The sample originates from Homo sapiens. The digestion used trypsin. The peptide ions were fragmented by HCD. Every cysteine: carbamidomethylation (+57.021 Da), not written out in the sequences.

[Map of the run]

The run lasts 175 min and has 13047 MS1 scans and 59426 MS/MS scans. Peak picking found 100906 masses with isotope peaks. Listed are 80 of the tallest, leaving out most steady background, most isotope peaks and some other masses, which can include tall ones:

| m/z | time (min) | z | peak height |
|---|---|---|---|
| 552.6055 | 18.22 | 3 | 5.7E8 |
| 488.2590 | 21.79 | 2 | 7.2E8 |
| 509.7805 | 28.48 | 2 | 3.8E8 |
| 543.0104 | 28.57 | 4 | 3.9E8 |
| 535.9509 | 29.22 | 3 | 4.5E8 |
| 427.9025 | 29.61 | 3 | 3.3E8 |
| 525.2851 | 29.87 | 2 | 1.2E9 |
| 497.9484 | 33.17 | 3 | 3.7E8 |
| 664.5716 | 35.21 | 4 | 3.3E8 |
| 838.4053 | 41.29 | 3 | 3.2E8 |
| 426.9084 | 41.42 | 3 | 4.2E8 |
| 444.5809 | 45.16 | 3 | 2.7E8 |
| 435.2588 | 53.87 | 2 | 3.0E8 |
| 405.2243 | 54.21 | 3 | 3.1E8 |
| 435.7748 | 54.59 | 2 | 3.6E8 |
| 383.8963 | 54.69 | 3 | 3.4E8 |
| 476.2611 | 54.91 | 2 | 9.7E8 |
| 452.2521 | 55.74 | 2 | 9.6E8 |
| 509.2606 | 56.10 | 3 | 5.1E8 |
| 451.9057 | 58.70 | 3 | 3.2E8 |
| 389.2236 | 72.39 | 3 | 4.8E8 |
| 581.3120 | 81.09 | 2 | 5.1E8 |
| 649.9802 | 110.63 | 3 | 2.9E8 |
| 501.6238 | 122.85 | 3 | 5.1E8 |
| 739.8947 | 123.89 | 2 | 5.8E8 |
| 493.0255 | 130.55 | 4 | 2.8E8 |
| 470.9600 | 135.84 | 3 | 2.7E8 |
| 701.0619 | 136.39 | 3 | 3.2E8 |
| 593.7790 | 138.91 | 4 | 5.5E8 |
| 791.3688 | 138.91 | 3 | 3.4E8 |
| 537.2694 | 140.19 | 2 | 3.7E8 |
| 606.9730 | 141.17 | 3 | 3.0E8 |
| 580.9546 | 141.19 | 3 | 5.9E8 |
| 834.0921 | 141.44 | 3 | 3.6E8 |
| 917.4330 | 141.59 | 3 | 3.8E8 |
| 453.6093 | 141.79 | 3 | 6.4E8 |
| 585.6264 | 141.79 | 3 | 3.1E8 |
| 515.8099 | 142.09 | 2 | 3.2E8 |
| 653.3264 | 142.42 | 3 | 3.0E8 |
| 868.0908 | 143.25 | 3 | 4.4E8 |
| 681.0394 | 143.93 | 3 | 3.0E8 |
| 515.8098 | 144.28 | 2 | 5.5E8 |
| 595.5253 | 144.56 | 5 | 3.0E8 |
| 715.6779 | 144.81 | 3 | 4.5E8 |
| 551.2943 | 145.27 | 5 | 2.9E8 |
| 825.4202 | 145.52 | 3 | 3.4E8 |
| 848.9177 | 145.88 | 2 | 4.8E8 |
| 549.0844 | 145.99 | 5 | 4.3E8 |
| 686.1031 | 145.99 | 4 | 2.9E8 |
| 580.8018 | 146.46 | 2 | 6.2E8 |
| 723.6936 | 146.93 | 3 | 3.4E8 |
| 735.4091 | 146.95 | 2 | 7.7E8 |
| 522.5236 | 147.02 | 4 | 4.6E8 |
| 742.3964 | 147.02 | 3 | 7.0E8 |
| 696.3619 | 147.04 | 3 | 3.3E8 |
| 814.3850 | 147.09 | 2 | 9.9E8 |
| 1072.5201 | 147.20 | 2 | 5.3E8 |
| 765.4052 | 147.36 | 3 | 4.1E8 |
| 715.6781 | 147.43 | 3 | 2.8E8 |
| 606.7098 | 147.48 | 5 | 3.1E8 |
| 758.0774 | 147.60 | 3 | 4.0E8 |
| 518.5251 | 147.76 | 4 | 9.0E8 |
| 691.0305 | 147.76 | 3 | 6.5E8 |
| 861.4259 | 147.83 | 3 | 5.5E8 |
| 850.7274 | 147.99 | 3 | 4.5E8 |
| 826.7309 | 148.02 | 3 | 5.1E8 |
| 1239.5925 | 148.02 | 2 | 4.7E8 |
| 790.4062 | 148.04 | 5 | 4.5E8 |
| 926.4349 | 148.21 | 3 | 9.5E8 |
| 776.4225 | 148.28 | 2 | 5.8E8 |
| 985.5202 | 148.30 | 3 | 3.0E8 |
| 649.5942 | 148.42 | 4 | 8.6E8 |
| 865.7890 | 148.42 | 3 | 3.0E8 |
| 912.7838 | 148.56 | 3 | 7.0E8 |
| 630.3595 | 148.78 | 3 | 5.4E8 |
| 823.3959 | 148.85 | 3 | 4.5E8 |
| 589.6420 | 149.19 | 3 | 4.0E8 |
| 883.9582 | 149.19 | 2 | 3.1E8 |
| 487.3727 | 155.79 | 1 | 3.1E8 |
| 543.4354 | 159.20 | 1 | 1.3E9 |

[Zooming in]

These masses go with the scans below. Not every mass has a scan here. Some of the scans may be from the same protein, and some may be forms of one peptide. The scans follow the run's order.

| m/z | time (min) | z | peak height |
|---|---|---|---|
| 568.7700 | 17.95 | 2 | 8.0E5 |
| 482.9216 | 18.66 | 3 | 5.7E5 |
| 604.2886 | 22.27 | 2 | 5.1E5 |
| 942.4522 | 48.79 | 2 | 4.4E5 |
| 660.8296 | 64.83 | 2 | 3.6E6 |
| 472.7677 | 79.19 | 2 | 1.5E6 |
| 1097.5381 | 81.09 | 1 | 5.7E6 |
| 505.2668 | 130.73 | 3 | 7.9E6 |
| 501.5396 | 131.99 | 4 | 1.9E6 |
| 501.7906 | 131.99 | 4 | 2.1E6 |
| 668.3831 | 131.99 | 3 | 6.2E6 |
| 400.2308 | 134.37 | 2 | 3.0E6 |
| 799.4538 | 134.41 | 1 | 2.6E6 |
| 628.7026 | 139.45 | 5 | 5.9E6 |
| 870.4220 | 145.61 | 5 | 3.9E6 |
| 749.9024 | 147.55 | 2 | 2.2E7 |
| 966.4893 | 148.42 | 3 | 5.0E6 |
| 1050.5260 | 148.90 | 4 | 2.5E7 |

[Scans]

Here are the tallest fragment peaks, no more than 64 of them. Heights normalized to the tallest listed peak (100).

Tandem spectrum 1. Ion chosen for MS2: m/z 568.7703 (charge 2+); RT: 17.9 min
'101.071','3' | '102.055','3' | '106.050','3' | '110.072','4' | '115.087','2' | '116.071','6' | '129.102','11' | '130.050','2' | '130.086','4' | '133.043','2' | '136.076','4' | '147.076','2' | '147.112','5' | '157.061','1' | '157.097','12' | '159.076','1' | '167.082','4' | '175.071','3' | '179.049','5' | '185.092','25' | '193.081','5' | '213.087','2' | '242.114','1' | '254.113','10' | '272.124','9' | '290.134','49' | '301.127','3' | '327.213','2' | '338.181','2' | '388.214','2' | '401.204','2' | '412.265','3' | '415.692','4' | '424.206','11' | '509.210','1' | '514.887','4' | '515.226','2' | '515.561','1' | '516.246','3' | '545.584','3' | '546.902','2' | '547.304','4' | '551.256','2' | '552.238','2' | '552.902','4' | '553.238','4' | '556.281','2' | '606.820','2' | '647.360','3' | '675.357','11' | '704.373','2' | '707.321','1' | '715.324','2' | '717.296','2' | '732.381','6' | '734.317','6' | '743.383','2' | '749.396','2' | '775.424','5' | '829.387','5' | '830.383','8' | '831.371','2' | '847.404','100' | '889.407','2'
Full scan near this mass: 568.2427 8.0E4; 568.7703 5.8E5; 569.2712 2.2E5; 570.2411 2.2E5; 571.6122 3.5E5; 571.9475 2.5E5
Explained peaks:
106.050 y1
193.081 y2
290.134 y3
327.213 b3
547.304 b5
675.357 b6
338.181 b6++
732.381 b7
847.404 b8
424.206 b8++
516.246 b10++
175.071 y2-H2O
272.124 y3-H2O
829.387 b8-H2O
830.383 b8-NH3
415.692 b8-NH3++
647.360 a6
157.097 internal-PS-CO
167.082 internal-PS-H2O
185.092 internal-PS
213.087 internal-DP
101.071 Imm-Q
136.076 Imm-Y
Best candidate: IGRGYQGDPSS
Reliability: very high, 99%
From: Lon protease homolog, mitochondrial (LONP1, P36776)

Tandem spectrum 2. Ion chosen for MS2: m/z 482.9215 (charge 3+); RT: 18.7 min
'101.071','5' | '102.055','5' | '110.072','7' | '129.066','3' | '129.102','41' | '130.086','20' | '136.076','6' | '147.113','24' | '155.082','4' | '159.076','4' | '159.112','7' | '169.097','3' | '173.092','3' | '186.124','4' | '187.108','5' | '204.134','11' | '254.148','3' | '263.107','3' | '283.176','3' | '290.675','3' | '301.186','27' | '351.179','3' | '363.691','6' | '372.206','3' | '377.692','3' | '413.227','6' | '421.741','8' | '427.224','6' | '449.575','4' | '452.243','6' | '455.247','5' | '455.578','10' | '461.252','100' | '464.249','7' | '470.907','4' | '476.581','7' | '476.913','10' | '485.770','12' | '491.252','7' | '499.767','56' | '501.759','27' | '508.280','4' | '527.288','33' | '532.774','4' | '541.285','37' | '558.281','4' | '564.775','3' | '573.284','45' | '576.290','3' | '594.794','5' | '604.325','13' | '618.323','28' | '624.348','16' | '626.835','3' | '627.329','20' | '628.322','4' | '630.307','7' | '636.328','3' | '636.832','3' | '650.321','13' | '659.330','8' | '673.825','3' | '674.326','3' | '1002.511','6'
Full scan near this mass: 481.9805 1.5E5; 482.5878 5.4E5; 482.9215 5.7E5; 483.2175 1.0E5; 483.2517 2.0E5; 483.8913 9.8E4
Explained peaks:
147.113 y1
204.134 y2
301.186 y3
254.148 b4++
464.249 b8++
499.767 b9++
573.284 b10++
650.321 b12++
129.102 y1-H2O
130.086 y1-NH3
186.124 y2-H2O
187.108 y2-NH3
283.176 y3-H2O
377.692 b6-NH3++
427.224 b7-NH3++
455.247 b8-H2O++
491.252 b9-NH3++
564.775 b10-NH3++
461.252 prec-CH4SO+++
476.581 prec-H2O+++
476.913 prec-NH3+++
110.072 Imm-H
136.076 Imm-Y
Best candidate: GHRRTYVGAM[Oxidation]PGK selected as M+1
Reliability: very high, 99%
From: Lon protease homolog, mitochondrial (LONP1, P36776)

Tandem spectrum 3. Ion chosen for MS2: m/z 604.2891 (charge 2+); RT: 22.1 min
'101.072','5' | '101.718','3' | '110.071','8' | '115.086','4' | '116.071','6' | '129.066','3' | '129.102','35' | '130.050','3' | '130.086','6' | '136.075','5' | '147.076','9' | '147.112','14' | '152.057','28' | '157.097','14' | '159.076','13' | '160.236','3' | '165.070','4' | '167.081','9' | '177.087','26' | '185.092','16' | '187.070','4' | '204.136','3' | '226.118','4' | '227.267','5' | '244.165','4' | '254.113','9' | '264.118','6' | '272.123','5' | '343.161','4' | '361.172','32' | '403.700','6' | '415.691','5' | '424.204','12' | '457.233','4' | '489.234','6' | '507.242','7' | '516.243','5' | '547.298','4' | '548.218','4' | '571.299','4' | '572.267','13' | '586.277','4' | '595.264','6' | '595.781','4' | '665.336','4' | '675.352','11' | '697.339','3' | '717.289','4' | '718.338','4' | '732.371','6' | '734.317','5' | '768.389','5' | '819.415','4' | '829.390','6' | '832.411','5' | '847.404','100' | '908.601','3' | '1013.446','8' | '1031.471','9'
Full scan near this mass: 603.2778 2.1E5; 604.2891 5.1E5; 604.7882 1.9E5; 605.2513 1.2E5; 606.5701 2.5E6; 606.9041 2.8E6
Relative to scan 1, the neutral mass is about 71.04 Da heavier. Shared peaks include scan 1's b5, b6, b7, b8, b8++ and b10++. Shifted by that mass: that scan's y1 to 177.087 (y2 here), y2 to 264.118 (y3 here), y3 to 361.172 (y4 here).
Explained peaks:
177.087 y2
264.118 y3
361.172 y4
547.298 b5
675.352 b6
732.371 b7
847.404 b8
424.204 b8++
1031.471 b10
516.243 b10++
159.076 y2-H2O
343.161 y4-H2O
829.390 b8-H2O
415.691 b8-NH3++
507.242 b10-H2O++
595.781 prec-NH3++
157.097 internal-PS-CO
167.081 internal-PS-H2O
185.092 internal-PS
254.113 internal-PSS-H2O
272.123 internal-PSS
101.072 Imm-Q
136.075 Imm-Y
Best candidate: IGRGYQGDPSSA
Reliability: very high, 99%
From: Lon protease homolog, mitochondrial (LONP1, P36776)

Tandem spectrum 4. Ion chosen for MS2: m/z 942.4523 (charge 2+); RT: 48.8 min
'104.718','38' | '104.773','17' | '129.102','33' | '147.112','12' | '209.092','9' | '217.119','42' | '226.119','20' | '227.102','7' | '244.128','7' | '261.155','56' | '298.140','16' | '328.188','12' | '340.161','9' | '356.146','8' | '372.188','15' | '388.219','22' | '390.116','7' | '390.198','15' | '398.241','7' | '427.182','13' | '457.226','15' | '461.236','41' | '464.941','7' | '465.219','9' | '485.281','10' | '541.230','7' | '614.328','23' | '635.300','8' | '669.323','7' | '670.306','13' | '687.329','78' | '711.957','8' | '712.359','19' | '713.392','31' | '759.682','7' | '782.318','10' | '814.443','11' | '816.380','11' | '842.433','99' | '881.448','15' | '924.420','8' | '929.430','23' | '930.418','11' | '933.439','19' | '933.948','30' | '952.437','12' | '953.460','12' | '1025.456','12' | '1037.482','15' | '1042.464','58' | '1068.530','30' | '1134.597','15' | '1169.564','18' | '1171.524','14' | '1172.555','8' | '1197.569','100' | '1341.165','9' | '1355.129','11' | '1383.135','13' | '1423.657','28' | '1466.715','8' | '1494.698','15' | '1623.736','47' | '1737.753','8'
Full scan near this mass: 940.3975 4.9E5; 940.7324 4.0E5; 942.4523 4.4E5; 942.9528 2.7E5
Explained peaks:
147.112 y1
261.155 y2
390.198 y3
461.236 y4
687.329 y6
816.380 y7
1042.464 y9
485.281 b4
614.328 b5
713.392 b6
842.433 b7
1068.530 b9
1197.569 b10
1423.657 b12
1494.698 b13
1623.736 b14
129.102 y1-H2O
244.128 y2-NH3
372.188 y3-H2O
669.323 y6-H2O
670.306 y6-NH3
814.443 a7
1466.715 a13
933.439 prec-H2O++
933.948 prec-NH3++
209.092 internal-EP-H2O
227.102 internal-EP
298.140 internal-PEA
356.146 internal-EPE
427.182 internal-EPEA
Best candidate: SRQLEVEPEEPEAENK
Reliability: very high, 99%
From: Lon protease homolog, mitochondrial (LONP1, P36776)

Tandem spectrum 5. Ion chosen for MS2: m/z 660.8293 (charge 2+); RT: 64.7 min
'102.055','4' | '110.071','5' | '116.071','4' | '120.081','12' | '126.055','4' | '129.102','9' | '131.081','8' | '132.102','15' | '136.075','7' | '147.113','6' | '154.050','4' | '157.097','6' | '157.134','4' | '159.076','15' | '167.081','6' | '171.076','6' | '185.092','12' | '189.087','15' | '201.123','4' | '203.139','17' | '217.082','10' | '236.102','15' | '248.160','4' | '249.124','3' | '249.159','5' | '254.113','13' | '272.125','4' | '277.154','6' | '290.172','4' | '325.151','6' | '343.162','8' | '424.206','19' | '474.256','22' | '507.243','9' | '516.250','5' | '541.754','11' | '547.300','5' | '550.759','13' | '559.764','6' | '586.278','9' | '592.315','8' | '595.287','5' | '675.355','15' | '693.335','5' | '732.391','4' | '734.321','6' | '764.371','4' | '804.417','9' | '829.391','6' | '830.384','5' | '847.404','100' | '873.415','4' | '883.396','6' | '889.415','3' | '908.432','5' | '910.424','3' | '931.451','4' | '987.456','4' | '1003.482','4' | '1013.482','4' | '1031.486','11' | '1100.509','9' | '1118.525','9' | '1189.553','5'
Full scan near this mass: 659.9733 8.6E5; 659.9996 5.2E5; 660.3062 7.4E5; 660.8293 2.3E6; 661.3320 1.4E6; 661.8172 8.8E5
Relative to scan 3, the neutral mass is about 113.08 Da heavier. Shared peaks include that scan's b5, b6, b8, b8++, b10 and b10++. Shifted by that mass: scan 3's y2 to 290.172 (y3 here), y4 to 474.256 (y5 here).
Explained peaks:
132.102 y1
203.139 y2
290.172 y3
474.256 y5
547.300 b5
675.355 b6
732.391 b7
847.404 b8
424.206 b8++
1031.486 b10
516.250 b10++
1118.525 b11
559.764 b11++
1189.553 b12
595.287 b12++
829.391 b8-H2O
830.384 b8-NH3
1013.482 b10-H2O
507.243 b10-H2O++
1100.509 b11-H2O
550.759 b11-H2O++
586.278 b12-H2O++
131.081 internal-SA-CO
157.097 internal-PS-CO
159.076 internal-SA
167.081 internal-PS-H2O
185.092 internal-PS
254.113 internal-PSS-H2O
272.125 internal-PSS
343.162 internal-PSSA
136.075 Imm-Y
Best candidate: IGRGYQGDPSSAL
Reliability: very high, 99%
From: Lon protease homolog, mitochondrial (LONP1, P36776)

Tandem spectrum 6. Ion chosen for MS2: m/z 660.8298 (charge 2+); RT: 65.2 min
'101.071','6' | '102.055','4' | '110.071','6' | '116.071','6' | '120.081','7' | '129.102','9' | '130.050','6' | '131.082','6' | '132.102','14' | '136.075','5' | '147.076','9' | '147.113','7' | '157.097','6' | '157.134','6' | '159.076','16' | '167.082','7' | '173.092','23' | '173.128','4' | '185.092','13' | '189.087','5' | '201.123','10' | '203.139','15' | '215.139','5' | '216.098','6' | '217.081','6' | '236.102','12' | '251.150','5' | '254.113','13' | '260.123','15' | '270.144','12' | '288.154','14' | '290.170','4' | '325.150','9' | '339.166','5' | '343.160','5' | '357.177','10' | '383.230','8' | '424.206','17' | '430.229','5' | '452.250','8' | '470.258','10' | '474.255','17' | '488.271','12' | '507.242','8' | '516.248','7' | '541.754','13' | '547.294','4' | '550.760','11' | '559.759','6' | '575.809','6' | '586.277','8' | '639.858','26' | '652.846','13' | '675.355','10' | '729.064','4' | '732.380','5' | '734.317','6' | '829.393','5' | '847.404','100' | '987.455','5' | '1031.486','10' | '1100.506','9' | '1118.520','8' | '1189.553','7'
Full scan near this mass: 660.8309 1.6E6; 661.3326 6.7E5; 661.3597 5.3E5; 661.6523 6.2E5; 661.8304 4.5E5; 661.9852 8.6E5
The same precursor as scan 5. Shared peaks include scan 5's b10++, b11, b11++, b12, y1, y2, y3 and y5.
Explained peaks:
132.102 y1
203.139 y2
290.170 y3
474.255 y5
547.294 b5
675.355 b6
732.380 b7
847.404 b8
424.206 b8++
1031.486 b10
516.248 b10++
1118.520 b11
559.759 b11++
1189.553 b12
829.393 b8-H2O
507.242 b10-H2O++
1100.506 b11-H2O
550.760 b11-H2O++
586.277 b12-H2O++
131.082 internal-SA-CO
157.097 internal-PS-CO
159.076 internal-SA
167.082 internal-PS-H2O
185.092 internal-PS
343.160 internal-PSSA
101.071 Imm-Q
136.075 Imm-Y
Best candidate: IGRGYQGDPSSAL
Reliability: very high, 99%
From: Lon protease homolog, mitochondrial (LONP1, P36776)

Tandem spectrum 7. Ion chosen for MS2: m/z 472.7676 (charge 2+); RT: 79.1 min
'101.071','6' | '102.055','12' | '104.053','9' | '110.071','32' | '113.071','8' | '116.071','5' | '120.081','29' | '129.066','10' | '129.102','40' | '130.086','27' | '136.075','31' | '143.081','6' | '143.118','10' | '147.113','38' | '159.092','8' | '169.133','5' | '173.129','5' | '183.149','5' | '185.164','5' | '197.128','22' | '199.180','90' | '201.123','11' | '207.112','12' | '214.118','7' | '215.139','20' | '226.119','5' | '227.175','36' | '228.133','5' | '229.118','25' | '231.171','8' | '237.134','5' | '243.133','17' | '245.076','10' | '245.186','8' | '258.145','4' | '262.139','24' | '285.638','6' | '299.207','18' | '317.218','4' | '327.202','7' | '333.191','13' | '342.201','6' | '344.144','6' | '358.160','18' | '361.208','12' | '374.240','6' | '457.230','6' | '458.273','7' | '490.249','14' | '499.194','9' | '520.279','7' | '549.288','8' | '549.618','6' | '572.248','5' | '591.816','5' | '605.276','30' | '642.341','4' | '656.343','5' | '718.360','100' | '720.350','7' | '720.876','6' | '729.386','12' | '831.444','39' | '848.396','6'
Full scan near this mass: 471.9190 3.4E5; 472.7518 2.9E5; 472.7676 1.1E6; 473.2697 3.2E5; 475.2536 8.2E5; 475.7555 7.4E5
Explained peaks:
147.113 y1
262.139 y2
361.208 y3
490.249 y4
605.276 y5
718.360 y6
831.444 y7
227.175 b2
129.102 y1-H2O
130.086 y1-NH3
199.180 a2
201.123 internal-ID-CO
229.118 internal-ID
245.076 internal-DE
342.201 internal-LID
344.144 internal-DEV
358.160 internal-IDE
457.230 internal-IDEV
102.055 Imm-E
Best candidate: ILIDEVDK
Reliability: very high, 99%
From: Lon protease homolog, mitochondrial (LONP1, P36776)

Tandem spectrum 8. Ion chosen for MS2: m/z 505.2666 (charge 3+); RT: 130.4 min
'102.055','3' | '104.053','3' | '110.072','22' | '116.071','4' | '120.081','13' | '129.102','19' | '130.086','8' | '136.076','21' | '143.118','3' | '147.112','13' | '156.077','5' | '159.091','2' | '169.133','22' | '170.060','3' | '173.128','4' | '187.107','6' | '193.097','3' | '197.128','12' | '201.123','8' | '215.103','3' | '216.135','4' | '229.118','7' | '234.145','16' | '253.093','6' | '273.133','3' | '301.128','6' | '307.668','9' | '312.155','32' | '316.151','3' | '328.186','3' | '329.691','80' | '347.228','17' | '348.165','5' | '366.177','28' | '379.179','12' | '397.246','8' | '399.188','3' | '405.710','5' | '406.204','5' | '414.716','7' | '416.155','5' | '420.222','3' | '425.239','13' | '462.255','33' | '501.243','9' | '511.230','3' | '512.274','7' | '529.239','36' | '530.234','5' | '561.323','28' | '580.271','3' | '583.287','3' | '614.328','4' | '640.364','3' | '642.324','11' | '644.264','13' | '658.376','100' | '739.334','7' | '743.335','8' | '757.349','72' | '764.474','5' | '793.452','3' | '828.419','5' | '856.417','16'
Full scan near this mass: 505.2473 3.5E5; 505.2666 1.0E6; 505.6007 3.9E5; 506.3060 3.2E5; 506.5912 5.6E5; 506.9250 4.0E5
Explained peaks:
147.112 y1
234.145 y2
347.228 y3
462.255 y4
561.323 y5
658.376 y6
329.691 y6++
229.118 b2
366.177 b3
529.239 b4
642.324 b5
757.349 b6
379.179 b6++
856.417 b7
129.102 y1-H2O
130.086 y1-NH3
216.135 y2-H2O
640.364 y6-H2O
348.165 b3-H2O
511.230 b4-H2O
739.334 b6-H2O
201.123 a2
501.243 a4
614.328 a5
828.419 a7
169.133 internal-VP-CO
187.107 internal-DV-CO
197.128 internal-VP
215.103 internal-DV
253.093 internal-DH
273.133 internal-HY-CO
301.128 internal-HY
312.155 internal-DVP
316.151 internal-DLS
328.186 internal-LDV
416.155 internal-DHY
425.239 internal-LDVP
512.274 internal-PVDLS
110.072 Imm-H
136.076 Imm-Y
Best candidate: LDHYLDVPVDLSK
Reliability: very high, 99%
From: Lon protease homolog, mitochondrial (LONP1, P36776)

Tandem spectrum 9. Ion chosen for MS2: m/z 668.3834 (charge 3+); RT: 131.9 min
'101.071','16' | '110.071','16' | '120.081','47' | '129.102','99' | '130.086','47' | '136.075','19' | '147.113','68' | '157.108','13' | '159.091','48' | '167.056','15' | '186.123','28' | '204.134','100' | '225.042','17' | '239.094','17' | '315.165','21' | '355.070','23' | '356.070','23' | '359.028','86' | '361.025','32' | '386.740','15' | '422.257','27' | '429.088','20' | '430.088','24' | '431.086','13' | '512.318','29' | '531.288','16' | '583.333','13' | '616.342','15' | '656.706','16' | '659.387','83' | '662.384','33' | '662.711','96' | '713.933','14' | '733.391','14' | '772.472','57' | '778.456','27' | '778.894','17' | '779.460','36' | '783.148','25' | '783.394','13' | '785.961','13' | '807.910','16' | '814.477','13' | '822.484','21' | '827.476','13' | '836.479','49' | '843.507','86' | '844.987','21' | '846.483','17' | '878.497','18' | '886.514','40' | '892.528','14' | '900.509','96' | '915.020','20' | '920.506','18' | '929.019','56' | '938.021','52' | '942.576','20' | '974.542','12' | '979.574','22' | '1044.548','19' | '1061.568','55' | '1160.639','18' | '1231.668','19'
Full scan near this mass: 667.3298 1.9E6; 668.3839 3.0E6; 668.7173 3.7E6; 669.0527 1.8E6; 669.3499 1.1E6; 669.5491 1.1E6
Explained peaks:
147.113 y1
204.134 y2
733.391 y7
846.483 y8
974.542 y9
1061.568 y10
531.288 y10++
1160.639 y11
1231.668 y12
616.342 y12++
512.318 b4
659.387 b5
772.472 b6
386.740 b6++
843.507 b7
422.257 b7++
942.576 b8
713.933 b12++
785.961 b14++
836.479 b15++
900.509 b16++
929.019 b17++
129.102 y1-H2O
130.086 y1-NH3
186.123 y2-H2O
315.165 y3-NH3
1044.548 y10-NH3
915.020 y17-H2O++
827.476 b15-H2O++
920.506 b17-NH3++
662.384 prec-H2O+++
662.711 prec-NH3+++
101.071 Imm-Q
120.081 Imm-F
Best candidate: RILEFIAVSQLRGSTQGK
Reliability: very high, 99%
From: Lon protease homolog, mitochondrial (LONP1, P36776)

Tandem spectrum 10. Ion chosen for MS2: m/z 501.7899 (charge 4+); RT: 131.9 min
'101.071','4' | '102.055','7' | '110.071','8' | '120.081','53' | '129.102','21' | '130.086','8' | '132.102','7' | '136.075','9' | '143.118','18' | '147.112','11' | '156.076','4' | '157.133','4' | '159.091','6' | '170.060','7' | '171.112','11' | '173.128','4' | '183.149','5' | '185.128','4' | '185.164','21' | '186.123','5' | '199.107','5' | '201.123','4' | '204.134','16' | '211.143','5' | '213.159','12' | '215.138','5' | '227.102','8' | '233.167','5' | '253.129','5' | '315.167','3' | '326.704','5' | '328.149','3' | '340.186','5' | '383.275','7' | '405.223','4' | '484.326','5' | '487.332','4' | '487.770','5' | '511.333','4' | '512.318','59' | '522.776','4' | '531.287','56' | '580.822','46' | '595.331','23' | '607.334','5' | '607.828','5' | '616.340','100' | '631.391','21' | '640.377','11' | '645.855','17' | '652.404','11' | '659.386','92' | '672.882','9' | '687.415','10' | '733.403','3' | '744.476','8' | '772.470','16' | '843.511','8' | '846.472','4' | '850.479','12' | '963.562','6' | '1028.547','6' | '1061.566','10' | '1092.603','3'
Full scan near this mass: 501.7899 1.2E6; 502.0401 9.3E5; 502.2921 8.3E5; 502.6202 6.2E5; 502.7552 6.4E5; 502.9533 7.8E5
Explained peaks:
147.112 y1
204.134 y2
846.472 y8
487.770 y9++
1061.566 y10
531.287 y10++
580.822 y11++
616.340 y12++
672.882 y13++
383.275 b3
512.318 b4
659.386 b5
772.470 b6
843.511 b7
129.102 y1-H2O
130.086 y1-NH3
186.123 y2-H2O
315.167 y3-NH3
522.776 y10-NH3++
607.334 y12-H2O++
607.828 y12-NH3++
484.326 a4
631.391 a5
744.476 a6
143.118 internal-AV-CO
157.133 internal-IA-CO
171.112 internal-AV
185.128 internal-IA
101.071 Imm-Q
102.055 Imm-E
120.081 Imm-F
Best candidate: RILEFIAVSQLRGSTQGK selected as M+1
Reliability: very high, 99%
From: Lon protease homolog, mitochondrial (LONP1, P36776)

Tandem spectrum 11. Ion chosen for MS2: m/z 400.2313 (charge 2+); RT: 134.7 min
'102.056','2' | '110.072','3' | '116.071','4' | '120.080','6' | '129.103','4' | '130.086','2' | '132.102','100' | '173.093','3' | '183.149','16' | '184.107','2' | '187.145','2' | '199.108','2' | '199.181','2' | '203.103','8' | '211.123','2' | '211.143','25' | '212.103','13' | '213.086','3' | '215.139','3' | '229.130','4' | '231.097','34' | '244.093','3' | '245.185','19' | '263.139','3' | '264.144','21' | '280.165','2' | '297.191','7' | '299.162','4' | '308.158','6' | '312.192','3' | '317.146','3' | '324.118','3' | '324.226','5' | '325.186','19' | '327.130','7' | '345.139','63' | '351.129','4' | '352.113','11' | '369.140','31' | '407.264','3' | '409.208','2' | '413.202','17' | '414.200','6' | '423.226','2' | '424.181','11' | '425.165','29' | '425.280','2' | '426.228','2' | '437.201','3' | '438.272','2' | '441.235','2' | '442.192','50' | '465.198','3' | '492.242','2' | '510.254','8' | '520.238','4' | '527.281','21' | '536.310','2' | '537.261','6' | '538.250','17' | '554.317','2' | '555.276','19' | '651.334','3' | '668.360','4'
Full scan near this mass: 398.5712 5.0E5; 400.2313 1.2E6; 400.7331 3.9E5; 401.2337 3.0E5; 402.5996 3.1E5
Explained peaks:
132.102 y1
245.185 y2
231.097 b2
345.139 b3
442.192 b4
555.276 b5
668.360 b6
213.086 b2-H2O
327.130 b3-H2O
424.181 b4-H2O
425.165 b4-NH3
537.261 b5-H2O
538.250 b5-NH3
651.334 b6-NH3
203.103 a2
317.146 a3
414.200 a4
527.281 a5
183.149 internal-PL-CO
184.107 internal-NP-CO
211.143 internal-PL
212.103 internal-NP
244.093 internal-EN
324.226 internal-PLI
325.186 internal-NPL
438.272 internal-NPLI
102.056 Imm-E
Best candidate: TENPLIL
Reliability: high, 95%
From: Lon protease homolog, mitochondrial (LONP1, P36776)

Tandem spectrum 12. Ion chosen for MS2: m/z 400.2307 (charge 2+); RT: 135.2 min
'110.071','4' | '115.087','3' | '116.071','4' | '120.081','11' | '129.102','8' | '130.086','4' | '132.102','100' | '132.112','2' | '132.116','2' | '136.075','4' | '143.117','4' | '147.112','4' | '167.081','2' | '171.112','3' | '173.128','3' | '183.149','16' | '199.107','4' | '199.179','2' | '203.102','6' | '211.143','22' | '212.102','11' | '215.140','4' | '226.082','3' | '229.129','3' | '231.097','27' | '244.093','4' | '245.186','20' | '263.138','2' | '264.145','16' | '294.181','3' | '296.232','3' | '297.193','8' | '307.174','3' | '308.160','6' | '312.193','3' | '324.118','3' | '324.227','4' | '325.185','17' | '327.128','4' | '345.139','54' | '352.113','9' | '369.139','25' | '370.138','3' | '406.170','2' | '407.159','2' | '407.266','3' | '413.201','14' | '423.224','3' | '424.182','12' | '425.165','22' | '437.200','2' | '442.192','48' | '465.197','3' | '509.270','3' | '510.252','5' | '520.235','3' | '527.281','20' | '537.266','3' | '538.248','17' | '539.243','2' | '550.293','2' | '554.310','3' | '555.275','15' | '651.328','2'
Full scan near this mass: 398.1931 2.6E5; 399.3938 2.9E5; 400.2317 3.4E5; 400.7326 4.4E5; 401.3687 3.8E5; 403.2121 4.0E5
The same precursor as scan 11. Recurring here: that scan's b2, b3, b4, b5, y1 and y2.
Explained peaks:
132.102 y1
245.186 y2
231.097 b2
345.139 b3
442.192 b4
555.275 b5
327.128 b3-H2O
424.182 b4-H2O
425.165 b4-NH3
537.266 b5-H2O
538.248 b5-NH3
651.328 b6-NH3
203.102 a2
527.281 a5
183.149 internal-PL-CO
211.143 internal-PL
212.102 internal-NP
226.082 internal-EN-H2O
244.093 internal-EN
324.227 internal-PLI
325.185 internal-NPL
Best candidate: TENPLIL
Reliability: high, 90%
From: Lon protease homolog, mitochondrial (LONP1, P36776)

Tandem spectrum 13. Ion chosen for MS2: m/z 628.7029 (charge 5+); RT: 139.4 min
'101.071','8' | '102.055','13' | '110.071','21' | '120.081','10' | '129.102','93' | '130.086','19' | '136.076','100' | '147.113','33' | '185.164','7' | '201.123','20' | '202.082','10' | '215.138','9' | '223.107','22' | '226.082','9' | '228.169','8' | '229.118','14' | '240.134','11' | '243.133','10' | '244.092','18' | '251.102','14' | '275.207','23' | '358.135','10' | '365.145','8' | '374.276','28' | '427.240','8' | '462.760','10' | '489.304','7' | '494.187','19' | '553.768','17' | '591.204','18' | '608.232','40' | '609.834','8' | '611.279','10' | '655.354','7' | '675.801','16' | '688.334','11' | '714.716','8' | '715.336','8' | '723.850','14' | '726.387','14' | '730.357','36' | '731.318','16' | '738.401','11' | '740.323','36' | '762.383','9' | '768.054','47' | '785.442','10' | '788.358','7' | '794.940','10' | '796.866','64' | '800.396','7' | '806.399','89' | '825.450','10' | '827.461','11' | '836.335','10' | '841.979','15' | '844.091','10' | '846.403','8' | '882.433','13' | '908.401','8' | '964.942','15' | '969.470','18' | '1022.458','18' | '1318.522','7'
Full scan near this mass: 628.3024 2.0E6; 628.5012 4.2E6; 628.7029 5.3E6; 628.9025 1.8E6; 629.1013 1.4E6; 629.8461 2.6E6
Explained peaks:
147.113 y1
275.207 y2
374.276 y3
489.304 y4
806.399 y7
969.470 y8
553.768 y9++
611.279 y10++
675.801 y11++
740.323 y12++
796.866 y13++
846.403 y14++
730.357 y19+++
768.054 y20+++
844.091 y22+++
251.102 b2
365.145 b3
494.187 b4
608.232 b5
836.335 b7
688.334 b12++
723.850 b13++
129.102 y1-H2O
130.086 y1-NH3
731.318 y12-H2O++
788.358 y13-NH3++
591.204 b5-NH3
715.336 b13-NH3++
223.107 a2
201.123 internal-LD-CO
202.082 internal-SN
215.138 internal-LE-CO
226.082 internal-NE-H2O
228.169 internal-VK
229.118 internal-LD
243.133 internal-LE
244.092 internal-NE
358.135 internal-NEN
427.240 internal-ARAQ
101.071 Imm-Q
102.055 Imm-E
110.071 Imm-H
136.076 Imm-Y
Best candidate: YSNENLDLARAQAVLEEDHYGMEDVKK selected as M+2
Reliability: very high, 99%
From: Lon protease homolog, mitochondrial (LONP1, P36776)

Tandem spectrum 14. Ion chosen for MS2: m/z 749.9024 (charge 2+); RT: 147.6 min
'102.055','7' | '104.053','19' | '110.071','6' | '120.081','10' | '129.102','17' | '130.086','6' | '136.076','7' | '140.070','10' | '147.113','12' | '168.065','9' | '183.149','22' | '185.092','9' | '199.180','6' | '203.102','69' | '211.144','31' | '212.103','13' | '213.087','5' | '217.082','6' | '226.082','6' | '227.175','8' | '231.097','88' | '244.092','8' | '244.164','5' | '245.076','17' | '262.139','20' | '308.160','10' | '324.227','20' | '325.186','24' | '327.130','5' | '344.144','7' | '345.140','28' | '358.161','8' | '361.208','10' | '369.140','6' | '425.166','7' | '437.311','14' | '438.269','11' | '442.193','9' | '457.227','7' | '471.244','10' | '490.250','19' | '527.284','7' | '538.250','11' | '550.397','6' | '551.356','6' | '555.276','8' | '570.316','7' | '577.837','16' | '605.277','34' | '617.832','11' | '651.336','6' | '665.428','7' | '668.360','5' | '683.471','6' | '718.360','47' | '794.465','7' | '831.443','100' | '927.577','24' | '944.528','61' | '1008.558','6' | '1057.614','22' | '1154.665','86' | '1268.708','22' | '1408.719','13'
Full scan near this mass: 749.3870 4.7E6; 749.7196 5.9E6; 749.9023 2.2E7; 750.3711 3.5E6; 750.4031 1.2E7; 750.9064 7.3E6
Compared with scan 7, this peptide measures about 554.27 Da heavier. Recurring here: scan 7's y1, y2, y3, y4, y5, y6 and y7.
Explained peaks:
147.113 y1
262.139 y2
361.208 y3
490.250 y4
605.277 y5
718.360 y6
831.443 y7
944.528 y8
1057.614 y9
1154.665 y10
577.837 y10++
1268.708 y11
231.097 b2
345.140 b3
442.193 b4
555.276 b5
668.360 b6
129.102 y1-H2O
130.086 y1-NH3
213.087 b2-H2O
327.130 b3-H2O
425.166 b4-NH3
538.250 b5-NH3
651.336 b6-NH3
203.102 a2
527.284 a5
183.149 internal-PL-CO
199.180 internal-LI-CO
211.144 internal-PL
212.103 internal-NP
217.082 internal-DE-CO
226.082 internal-EN-H2O
227.175 internal-LI
244.092 internal-EN
245.076 internal-DE
324.227 internal-PLI
325.186 internal-NPL
344.144 internal-DEV
358.161 internal-IDE
437.311 internal-PLIL
438.269 internal-NPLI
457.227 internal-IDEV
471.244 internal-LIDE
550.397 internal-PLILI
102.055 Imm-E
Best candidate: TENPLILIDEVDK
Reliability: very high, 99%
From: Lon protease homolog, mitochondrial (LONP1, P36776)

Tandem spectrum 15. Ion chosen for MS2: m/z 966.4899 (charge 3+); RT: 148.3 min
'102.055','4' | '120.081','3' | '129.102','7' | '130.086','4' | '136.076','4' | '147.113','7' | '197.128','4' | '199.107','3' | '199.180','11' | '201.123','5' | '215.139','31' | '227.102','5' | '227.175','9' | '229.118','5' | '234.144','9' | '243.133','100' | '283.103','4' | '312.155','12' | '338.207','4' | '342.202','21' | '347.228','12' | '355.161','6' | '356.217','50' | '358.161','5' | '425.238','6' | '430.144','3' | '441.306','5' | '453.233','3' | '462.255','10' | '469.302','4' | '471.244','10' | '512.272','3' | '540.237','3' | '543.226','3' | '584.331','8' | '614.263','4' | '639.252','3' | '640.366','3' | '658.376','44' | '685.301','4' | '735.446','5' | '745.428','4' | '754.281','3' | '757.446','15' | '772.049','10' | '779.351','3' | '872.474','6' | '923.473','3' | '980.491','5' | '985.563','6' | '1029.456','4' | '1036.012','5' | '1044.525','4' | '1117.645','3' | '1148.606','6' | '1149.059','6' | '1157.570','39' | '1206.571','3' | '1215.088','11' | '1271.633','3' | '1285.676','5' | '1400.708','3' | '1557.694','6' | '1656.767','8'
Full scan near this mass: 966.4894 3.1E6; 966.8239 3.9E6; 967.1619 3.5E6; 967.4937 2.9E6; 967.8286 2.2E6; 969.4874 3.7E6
Compared with scan 8, the neutral mass is about 1383.67 Da heavier. Shared peaks include scan 8's y1, y2, y3, y4 and y6.
Explained peaks:
147.113 y1
234.144 y2
347.228 y3
462.255 y4
658.376 y6
757.446 y7
872.474 y8
985.563 y9
1148.606 y10
1285.676 y11
1400.708 y12
923.473 y16++
980.491 y17++
1044.525 y18++
1157.570 y20++
1215.088 y21++
1271.633 y22++
243.133 b2
356.217 b3
469.302 b4
584.331 b5
129.102 y1-H2O
130.086 y1-NH3
640.366 y6-H2O
1036.012 y18-NH3++
1149.059 y20-NH3++
1206.571 y21-NH3++
338.207 b3-H2O
215.139 a2
441.306 a4
197.128 internal-VP
199.107 internal-PE-CO
199.180 internal-LL-CO
201.123 internal-LS
227.102 internal-PE
227.175 internal-LL
229.118 internal-LD
312.155 internal-DVP
342.202 internal-LLD
355.161 internal-PEQ
425.238 internal-LDVP
471.244 internal-ELLD
512.272 internal-PVDLS
540.237 internal-PEQNA
102.055 Imm-E
120.081 Imm-F
136.076 Imm-Y
Best candidate: LELLDPEQNANFLDHYLDVPVDLSK
Reliability: very high, 99%
From: Lon protease homolog, mitochondrial (LONP1, P36776)

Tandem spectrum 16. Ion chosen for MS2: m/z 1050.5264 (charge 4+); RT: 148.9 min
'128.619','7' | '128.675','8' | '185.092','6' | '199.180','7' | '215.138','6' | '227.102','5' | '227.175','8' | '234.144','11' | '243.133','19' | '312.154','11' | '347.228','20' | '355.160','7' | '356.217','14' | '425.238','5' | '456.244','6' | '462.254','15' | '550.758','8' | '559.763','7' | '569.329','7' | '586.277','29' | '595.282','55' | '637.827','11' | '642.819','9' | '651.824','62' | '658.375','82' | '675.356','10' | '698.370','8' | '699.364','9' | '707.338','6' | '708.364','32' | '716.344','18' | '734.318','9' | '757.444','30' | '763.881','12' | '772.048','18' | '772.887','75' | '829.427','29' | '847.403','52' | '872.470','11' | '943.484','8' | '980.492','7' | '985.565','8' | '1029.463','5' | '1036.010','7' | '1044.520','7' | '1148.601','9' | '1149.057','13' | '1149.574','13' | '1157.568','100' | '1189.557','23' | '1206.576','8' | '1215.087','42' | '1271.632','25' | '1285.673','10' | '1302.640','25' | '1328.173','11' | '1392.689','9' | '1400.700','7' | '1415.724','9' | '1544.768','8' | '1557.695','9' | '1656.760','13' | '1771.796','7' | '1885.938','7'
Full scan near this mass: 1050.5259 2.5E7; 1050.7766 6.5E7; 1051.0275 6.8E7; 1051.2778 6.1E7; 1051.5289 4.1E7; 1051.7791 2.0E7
Compared with scan 15, this peptide measures about 1301.63 Da heavier. The peaks in common include scan 15's y8, y11, y12, y17++, y18++, y20++, y21++ and y22++. Moved by the same mass: scan 15's b2 to 1544.768 (b15 here).
Explained peaks:
234.144 y2
347.228 y3
462.254 y4
658.375 y6
757.444 y7
872.470 y8
1285.673 y11
1400.700 y12
980.492 y17++
1044.520 y18++
1157.568 y20++
772.048 y20+++
1215.087 y21++
1271.632 y22++
1328.173 y23++
1392.689 y24++
675.356 b6
847.403 b8
559.763 b11++
1189.557 b12
595.282 b12++
1302.640 b13
651.824 b13++
1415.724 b14
708.364 b14++
1544.768 b15
772.887 b15++
829.427 b16++
943.484 b18++
1036.010 y18-NH3++
1149.057 y20-NH3++
1206.576 y21-NH3++
550.758 b11-H2O++
586.277 b12-H2O++
642.819 b13-H2O++
699.364 b14-H2O++
763.881 b15-H2O++
185.092 internal-PS
199.180 internal-LL-CO
215.138 internal-LE-CO
227.102 internal-PE
227.175 internal-LL
243.133 internal-LE
312.154 internal-DVP
355.160 internal-PEQ
356.217 internal-LLE
425.238 internal-LDVP
456.244 internal-PSSAL
569.329 internal-PSSALL
Best candidate: IGRGYQGDPSSALLELLDPEQNANFLDHYLDVPVDLSK
Reliability: very high, 99%
From: Lon protease homolog, mitochondrial (LONP1, P36776)

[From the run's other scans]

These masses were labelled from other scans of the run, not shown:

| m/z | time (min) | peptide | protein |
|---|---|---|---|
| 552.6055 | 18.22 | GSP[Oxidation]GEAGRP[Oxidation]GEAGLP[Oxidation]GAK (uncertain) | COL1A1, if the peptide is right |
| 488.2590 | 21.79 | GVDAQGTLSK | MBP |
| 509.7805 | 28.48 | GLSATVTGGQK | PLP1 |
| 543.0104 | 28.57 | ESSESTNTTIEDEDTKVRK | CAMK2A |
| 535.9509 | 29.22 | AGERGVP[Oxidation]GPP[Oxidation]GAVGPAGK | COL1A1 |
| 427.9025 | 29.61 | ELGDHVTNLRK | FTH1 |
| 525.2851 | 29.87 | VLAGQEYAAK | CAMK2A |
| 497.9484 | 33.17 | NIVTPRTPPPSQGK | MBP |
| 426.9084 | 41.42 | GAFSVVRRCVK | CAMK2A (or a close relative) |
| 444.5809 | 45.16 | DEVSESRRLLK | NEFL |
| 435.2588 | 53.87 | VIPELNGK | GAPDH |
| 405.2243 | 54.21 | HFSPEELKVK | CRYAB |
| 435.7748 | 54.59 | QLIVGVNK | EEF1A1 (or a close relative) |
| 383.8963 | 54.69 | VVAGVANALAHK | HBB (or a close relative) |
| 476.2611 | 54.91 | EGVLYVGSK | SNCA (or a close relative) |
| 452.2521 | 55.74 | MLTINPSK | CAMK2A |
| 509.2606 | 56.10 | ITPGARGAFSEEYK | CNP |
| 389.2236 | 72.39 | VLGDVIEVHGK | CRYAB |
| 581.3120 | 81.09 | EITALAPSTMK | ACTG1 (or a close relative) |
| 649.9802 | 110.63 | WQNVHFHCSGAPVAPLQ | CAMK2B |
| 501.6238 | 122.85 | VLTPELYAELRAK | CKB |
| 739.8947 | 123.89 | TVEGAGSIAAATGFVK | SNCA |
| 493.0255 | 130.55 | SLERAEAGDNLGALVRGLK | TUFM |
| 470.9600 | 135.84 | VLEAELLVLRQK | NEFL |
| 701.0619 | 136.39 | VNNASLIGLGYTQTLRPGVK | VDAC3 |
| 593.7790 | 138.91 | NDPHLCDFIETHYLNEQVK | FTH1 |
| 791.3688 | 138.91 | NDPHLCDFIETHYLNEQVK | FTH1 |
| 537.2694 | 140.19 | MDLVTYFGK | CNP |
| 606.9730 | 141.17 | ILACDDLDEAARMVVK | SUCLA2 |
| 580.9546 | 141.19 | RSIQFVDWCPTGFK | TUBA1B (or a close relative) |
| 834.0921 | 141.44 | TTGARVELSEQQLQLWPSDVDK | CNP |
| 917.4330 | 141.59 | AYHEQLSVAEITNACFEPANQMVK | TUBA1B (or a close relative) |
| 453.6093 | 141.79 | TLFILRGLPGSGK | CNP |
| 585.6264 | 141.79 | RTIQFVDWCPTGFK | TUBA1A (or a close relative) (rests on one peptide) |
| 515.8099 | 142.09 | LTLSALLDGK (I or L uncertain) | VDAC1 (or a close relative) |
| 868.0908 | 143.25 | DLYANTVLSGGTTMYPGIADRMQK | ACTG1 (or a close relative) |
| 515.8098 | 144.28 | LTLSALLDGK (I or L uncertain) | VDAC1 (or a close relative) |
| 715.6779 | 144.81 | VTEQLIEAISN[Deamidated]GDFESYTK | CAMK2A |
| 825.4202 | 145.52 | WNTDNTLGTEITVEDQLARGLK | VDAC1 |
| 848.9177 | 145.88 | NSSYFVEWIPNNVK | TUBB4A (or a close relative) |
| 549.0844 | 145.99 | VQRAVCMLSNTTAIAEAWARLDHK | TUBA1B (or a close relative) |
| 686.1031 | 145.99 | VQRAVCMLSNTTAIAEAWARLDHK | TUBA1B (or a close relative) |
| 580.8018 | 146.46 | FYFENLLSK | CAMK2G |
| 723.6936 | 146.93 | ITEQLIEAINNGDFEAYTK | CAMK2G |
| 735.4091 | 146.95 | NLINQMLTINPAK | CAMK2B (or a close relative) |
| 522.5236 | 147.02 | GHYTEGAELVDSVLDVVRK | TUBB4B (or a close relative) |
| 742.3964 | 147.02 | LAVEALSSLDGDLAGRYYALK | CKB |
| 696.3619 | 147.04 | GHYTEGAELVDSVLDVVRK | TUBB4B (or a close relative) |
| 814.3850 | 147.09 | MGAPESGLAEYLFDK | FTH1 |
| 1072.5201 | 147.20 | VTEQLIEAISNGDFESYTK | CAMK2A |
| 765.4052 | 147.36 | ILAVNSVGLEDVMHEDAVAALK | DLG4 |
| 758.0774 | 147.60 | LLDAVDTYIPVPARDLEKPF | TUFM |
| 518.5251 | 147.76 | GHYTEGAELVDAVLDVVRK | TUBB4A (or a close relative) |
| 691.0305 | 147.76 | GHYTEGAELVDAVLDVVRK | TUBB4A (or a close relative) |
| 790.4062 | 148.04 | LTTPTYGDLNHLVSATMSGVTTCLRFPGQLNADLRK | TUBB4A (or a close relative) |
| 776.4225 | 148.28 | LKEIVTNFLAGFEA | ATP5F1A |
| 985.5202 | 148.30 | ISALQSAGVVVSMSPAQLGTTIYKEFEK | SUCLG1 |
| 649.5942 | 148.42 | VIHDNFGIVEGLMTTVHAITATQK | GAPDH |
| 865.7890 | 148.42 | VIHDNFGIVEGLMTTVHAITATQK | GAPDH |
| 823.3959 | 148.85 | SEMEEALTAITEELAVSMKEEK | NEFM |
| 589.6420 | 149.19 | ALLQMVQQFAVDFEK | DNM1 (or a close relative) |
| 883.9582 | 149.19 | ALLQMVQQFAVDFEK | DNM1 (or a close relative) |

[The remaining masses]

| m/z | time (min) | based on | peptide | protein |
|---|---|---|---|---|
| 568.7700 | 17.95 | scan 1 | IGRGYQGDPSS | LONP1 |
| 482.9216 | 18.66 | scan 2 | GHRRTYVGAM[Oxidation]PGK selected as M+1 | LONP1 |
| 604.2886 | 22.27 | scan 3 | IGRGYQGDPSSA | LONP1 |
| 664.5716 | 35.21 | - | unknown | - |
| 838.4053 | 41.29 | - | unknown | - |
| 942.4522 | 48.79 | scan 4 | SRQLEVEPEEPEAENK | LONP1 |
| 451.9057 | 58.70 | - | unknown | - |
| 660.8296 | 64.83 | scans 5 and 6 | IGRGYQGDPSSAL | LONP1 |
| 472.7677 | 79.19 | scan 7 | ILIDEVDK | LONP1 |
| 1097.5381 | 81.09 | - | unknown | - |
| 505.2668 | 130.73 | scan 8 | LDHYLDVPVDLSK | LONP1 |
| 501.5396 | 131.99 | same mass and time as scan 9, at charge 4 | RILEFIAVSQLRGSTQGK | LONP1 |
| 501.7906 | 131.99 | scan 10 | RILEFIAVSQLRGSTQGK selected as M+1 | LONP1 |
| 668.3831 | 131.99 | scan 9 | RILEFIAVSQLRGSTQGK | LONP1 |
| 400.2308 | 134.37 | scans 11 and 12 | TENPLIL | LONP1 |
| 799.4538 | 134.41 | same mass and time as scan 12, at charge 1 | TENPLIL | LONP1 |
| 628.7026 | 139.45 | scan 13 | YSNENLDLARAQAVLEEDHYGMEDVKK selected as M+2 | LONP1 |
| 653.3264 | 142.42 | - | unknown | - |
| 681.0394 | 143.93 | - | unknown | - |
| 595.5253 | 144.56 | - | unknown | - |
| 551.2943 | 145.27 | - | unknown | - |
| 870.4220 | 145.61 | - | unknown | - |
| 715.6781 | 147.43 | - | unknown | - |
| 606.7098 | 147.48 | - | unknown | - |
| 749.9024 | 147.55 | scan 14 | TENPLILIDEVDK | LONP1 |
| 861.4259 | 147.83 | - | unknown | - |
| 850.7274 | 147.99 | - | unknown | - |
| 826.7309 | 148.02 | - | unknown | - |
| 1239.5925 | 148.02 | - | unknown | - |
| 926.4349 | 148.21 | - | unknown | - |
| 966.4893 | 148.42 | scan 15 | LELLDPEQNANFLDHYLDVPVDLSK | LONP1 |
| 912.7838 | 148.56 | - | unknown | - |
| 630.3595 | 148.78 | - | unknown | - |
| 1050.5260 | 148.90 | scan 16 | IGRGYQGDPSSALLELLDPEQNANFLDHYLDVPVDLSK | LONP1 |
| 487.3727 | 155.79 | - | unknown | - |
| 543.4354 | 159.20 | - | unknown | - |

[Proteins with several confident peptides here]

- Scans 1, 2, 3, 4, 5, 6, 7, 8, 9, 10, 11, 12, 13, 14, 15 and 16: 13 peptides of Lon protease homolog, mitochondrial (LONP1, P36776). These scans cover residues 217-232, 473-517, 560-572 and 582-632 of its 959 residues.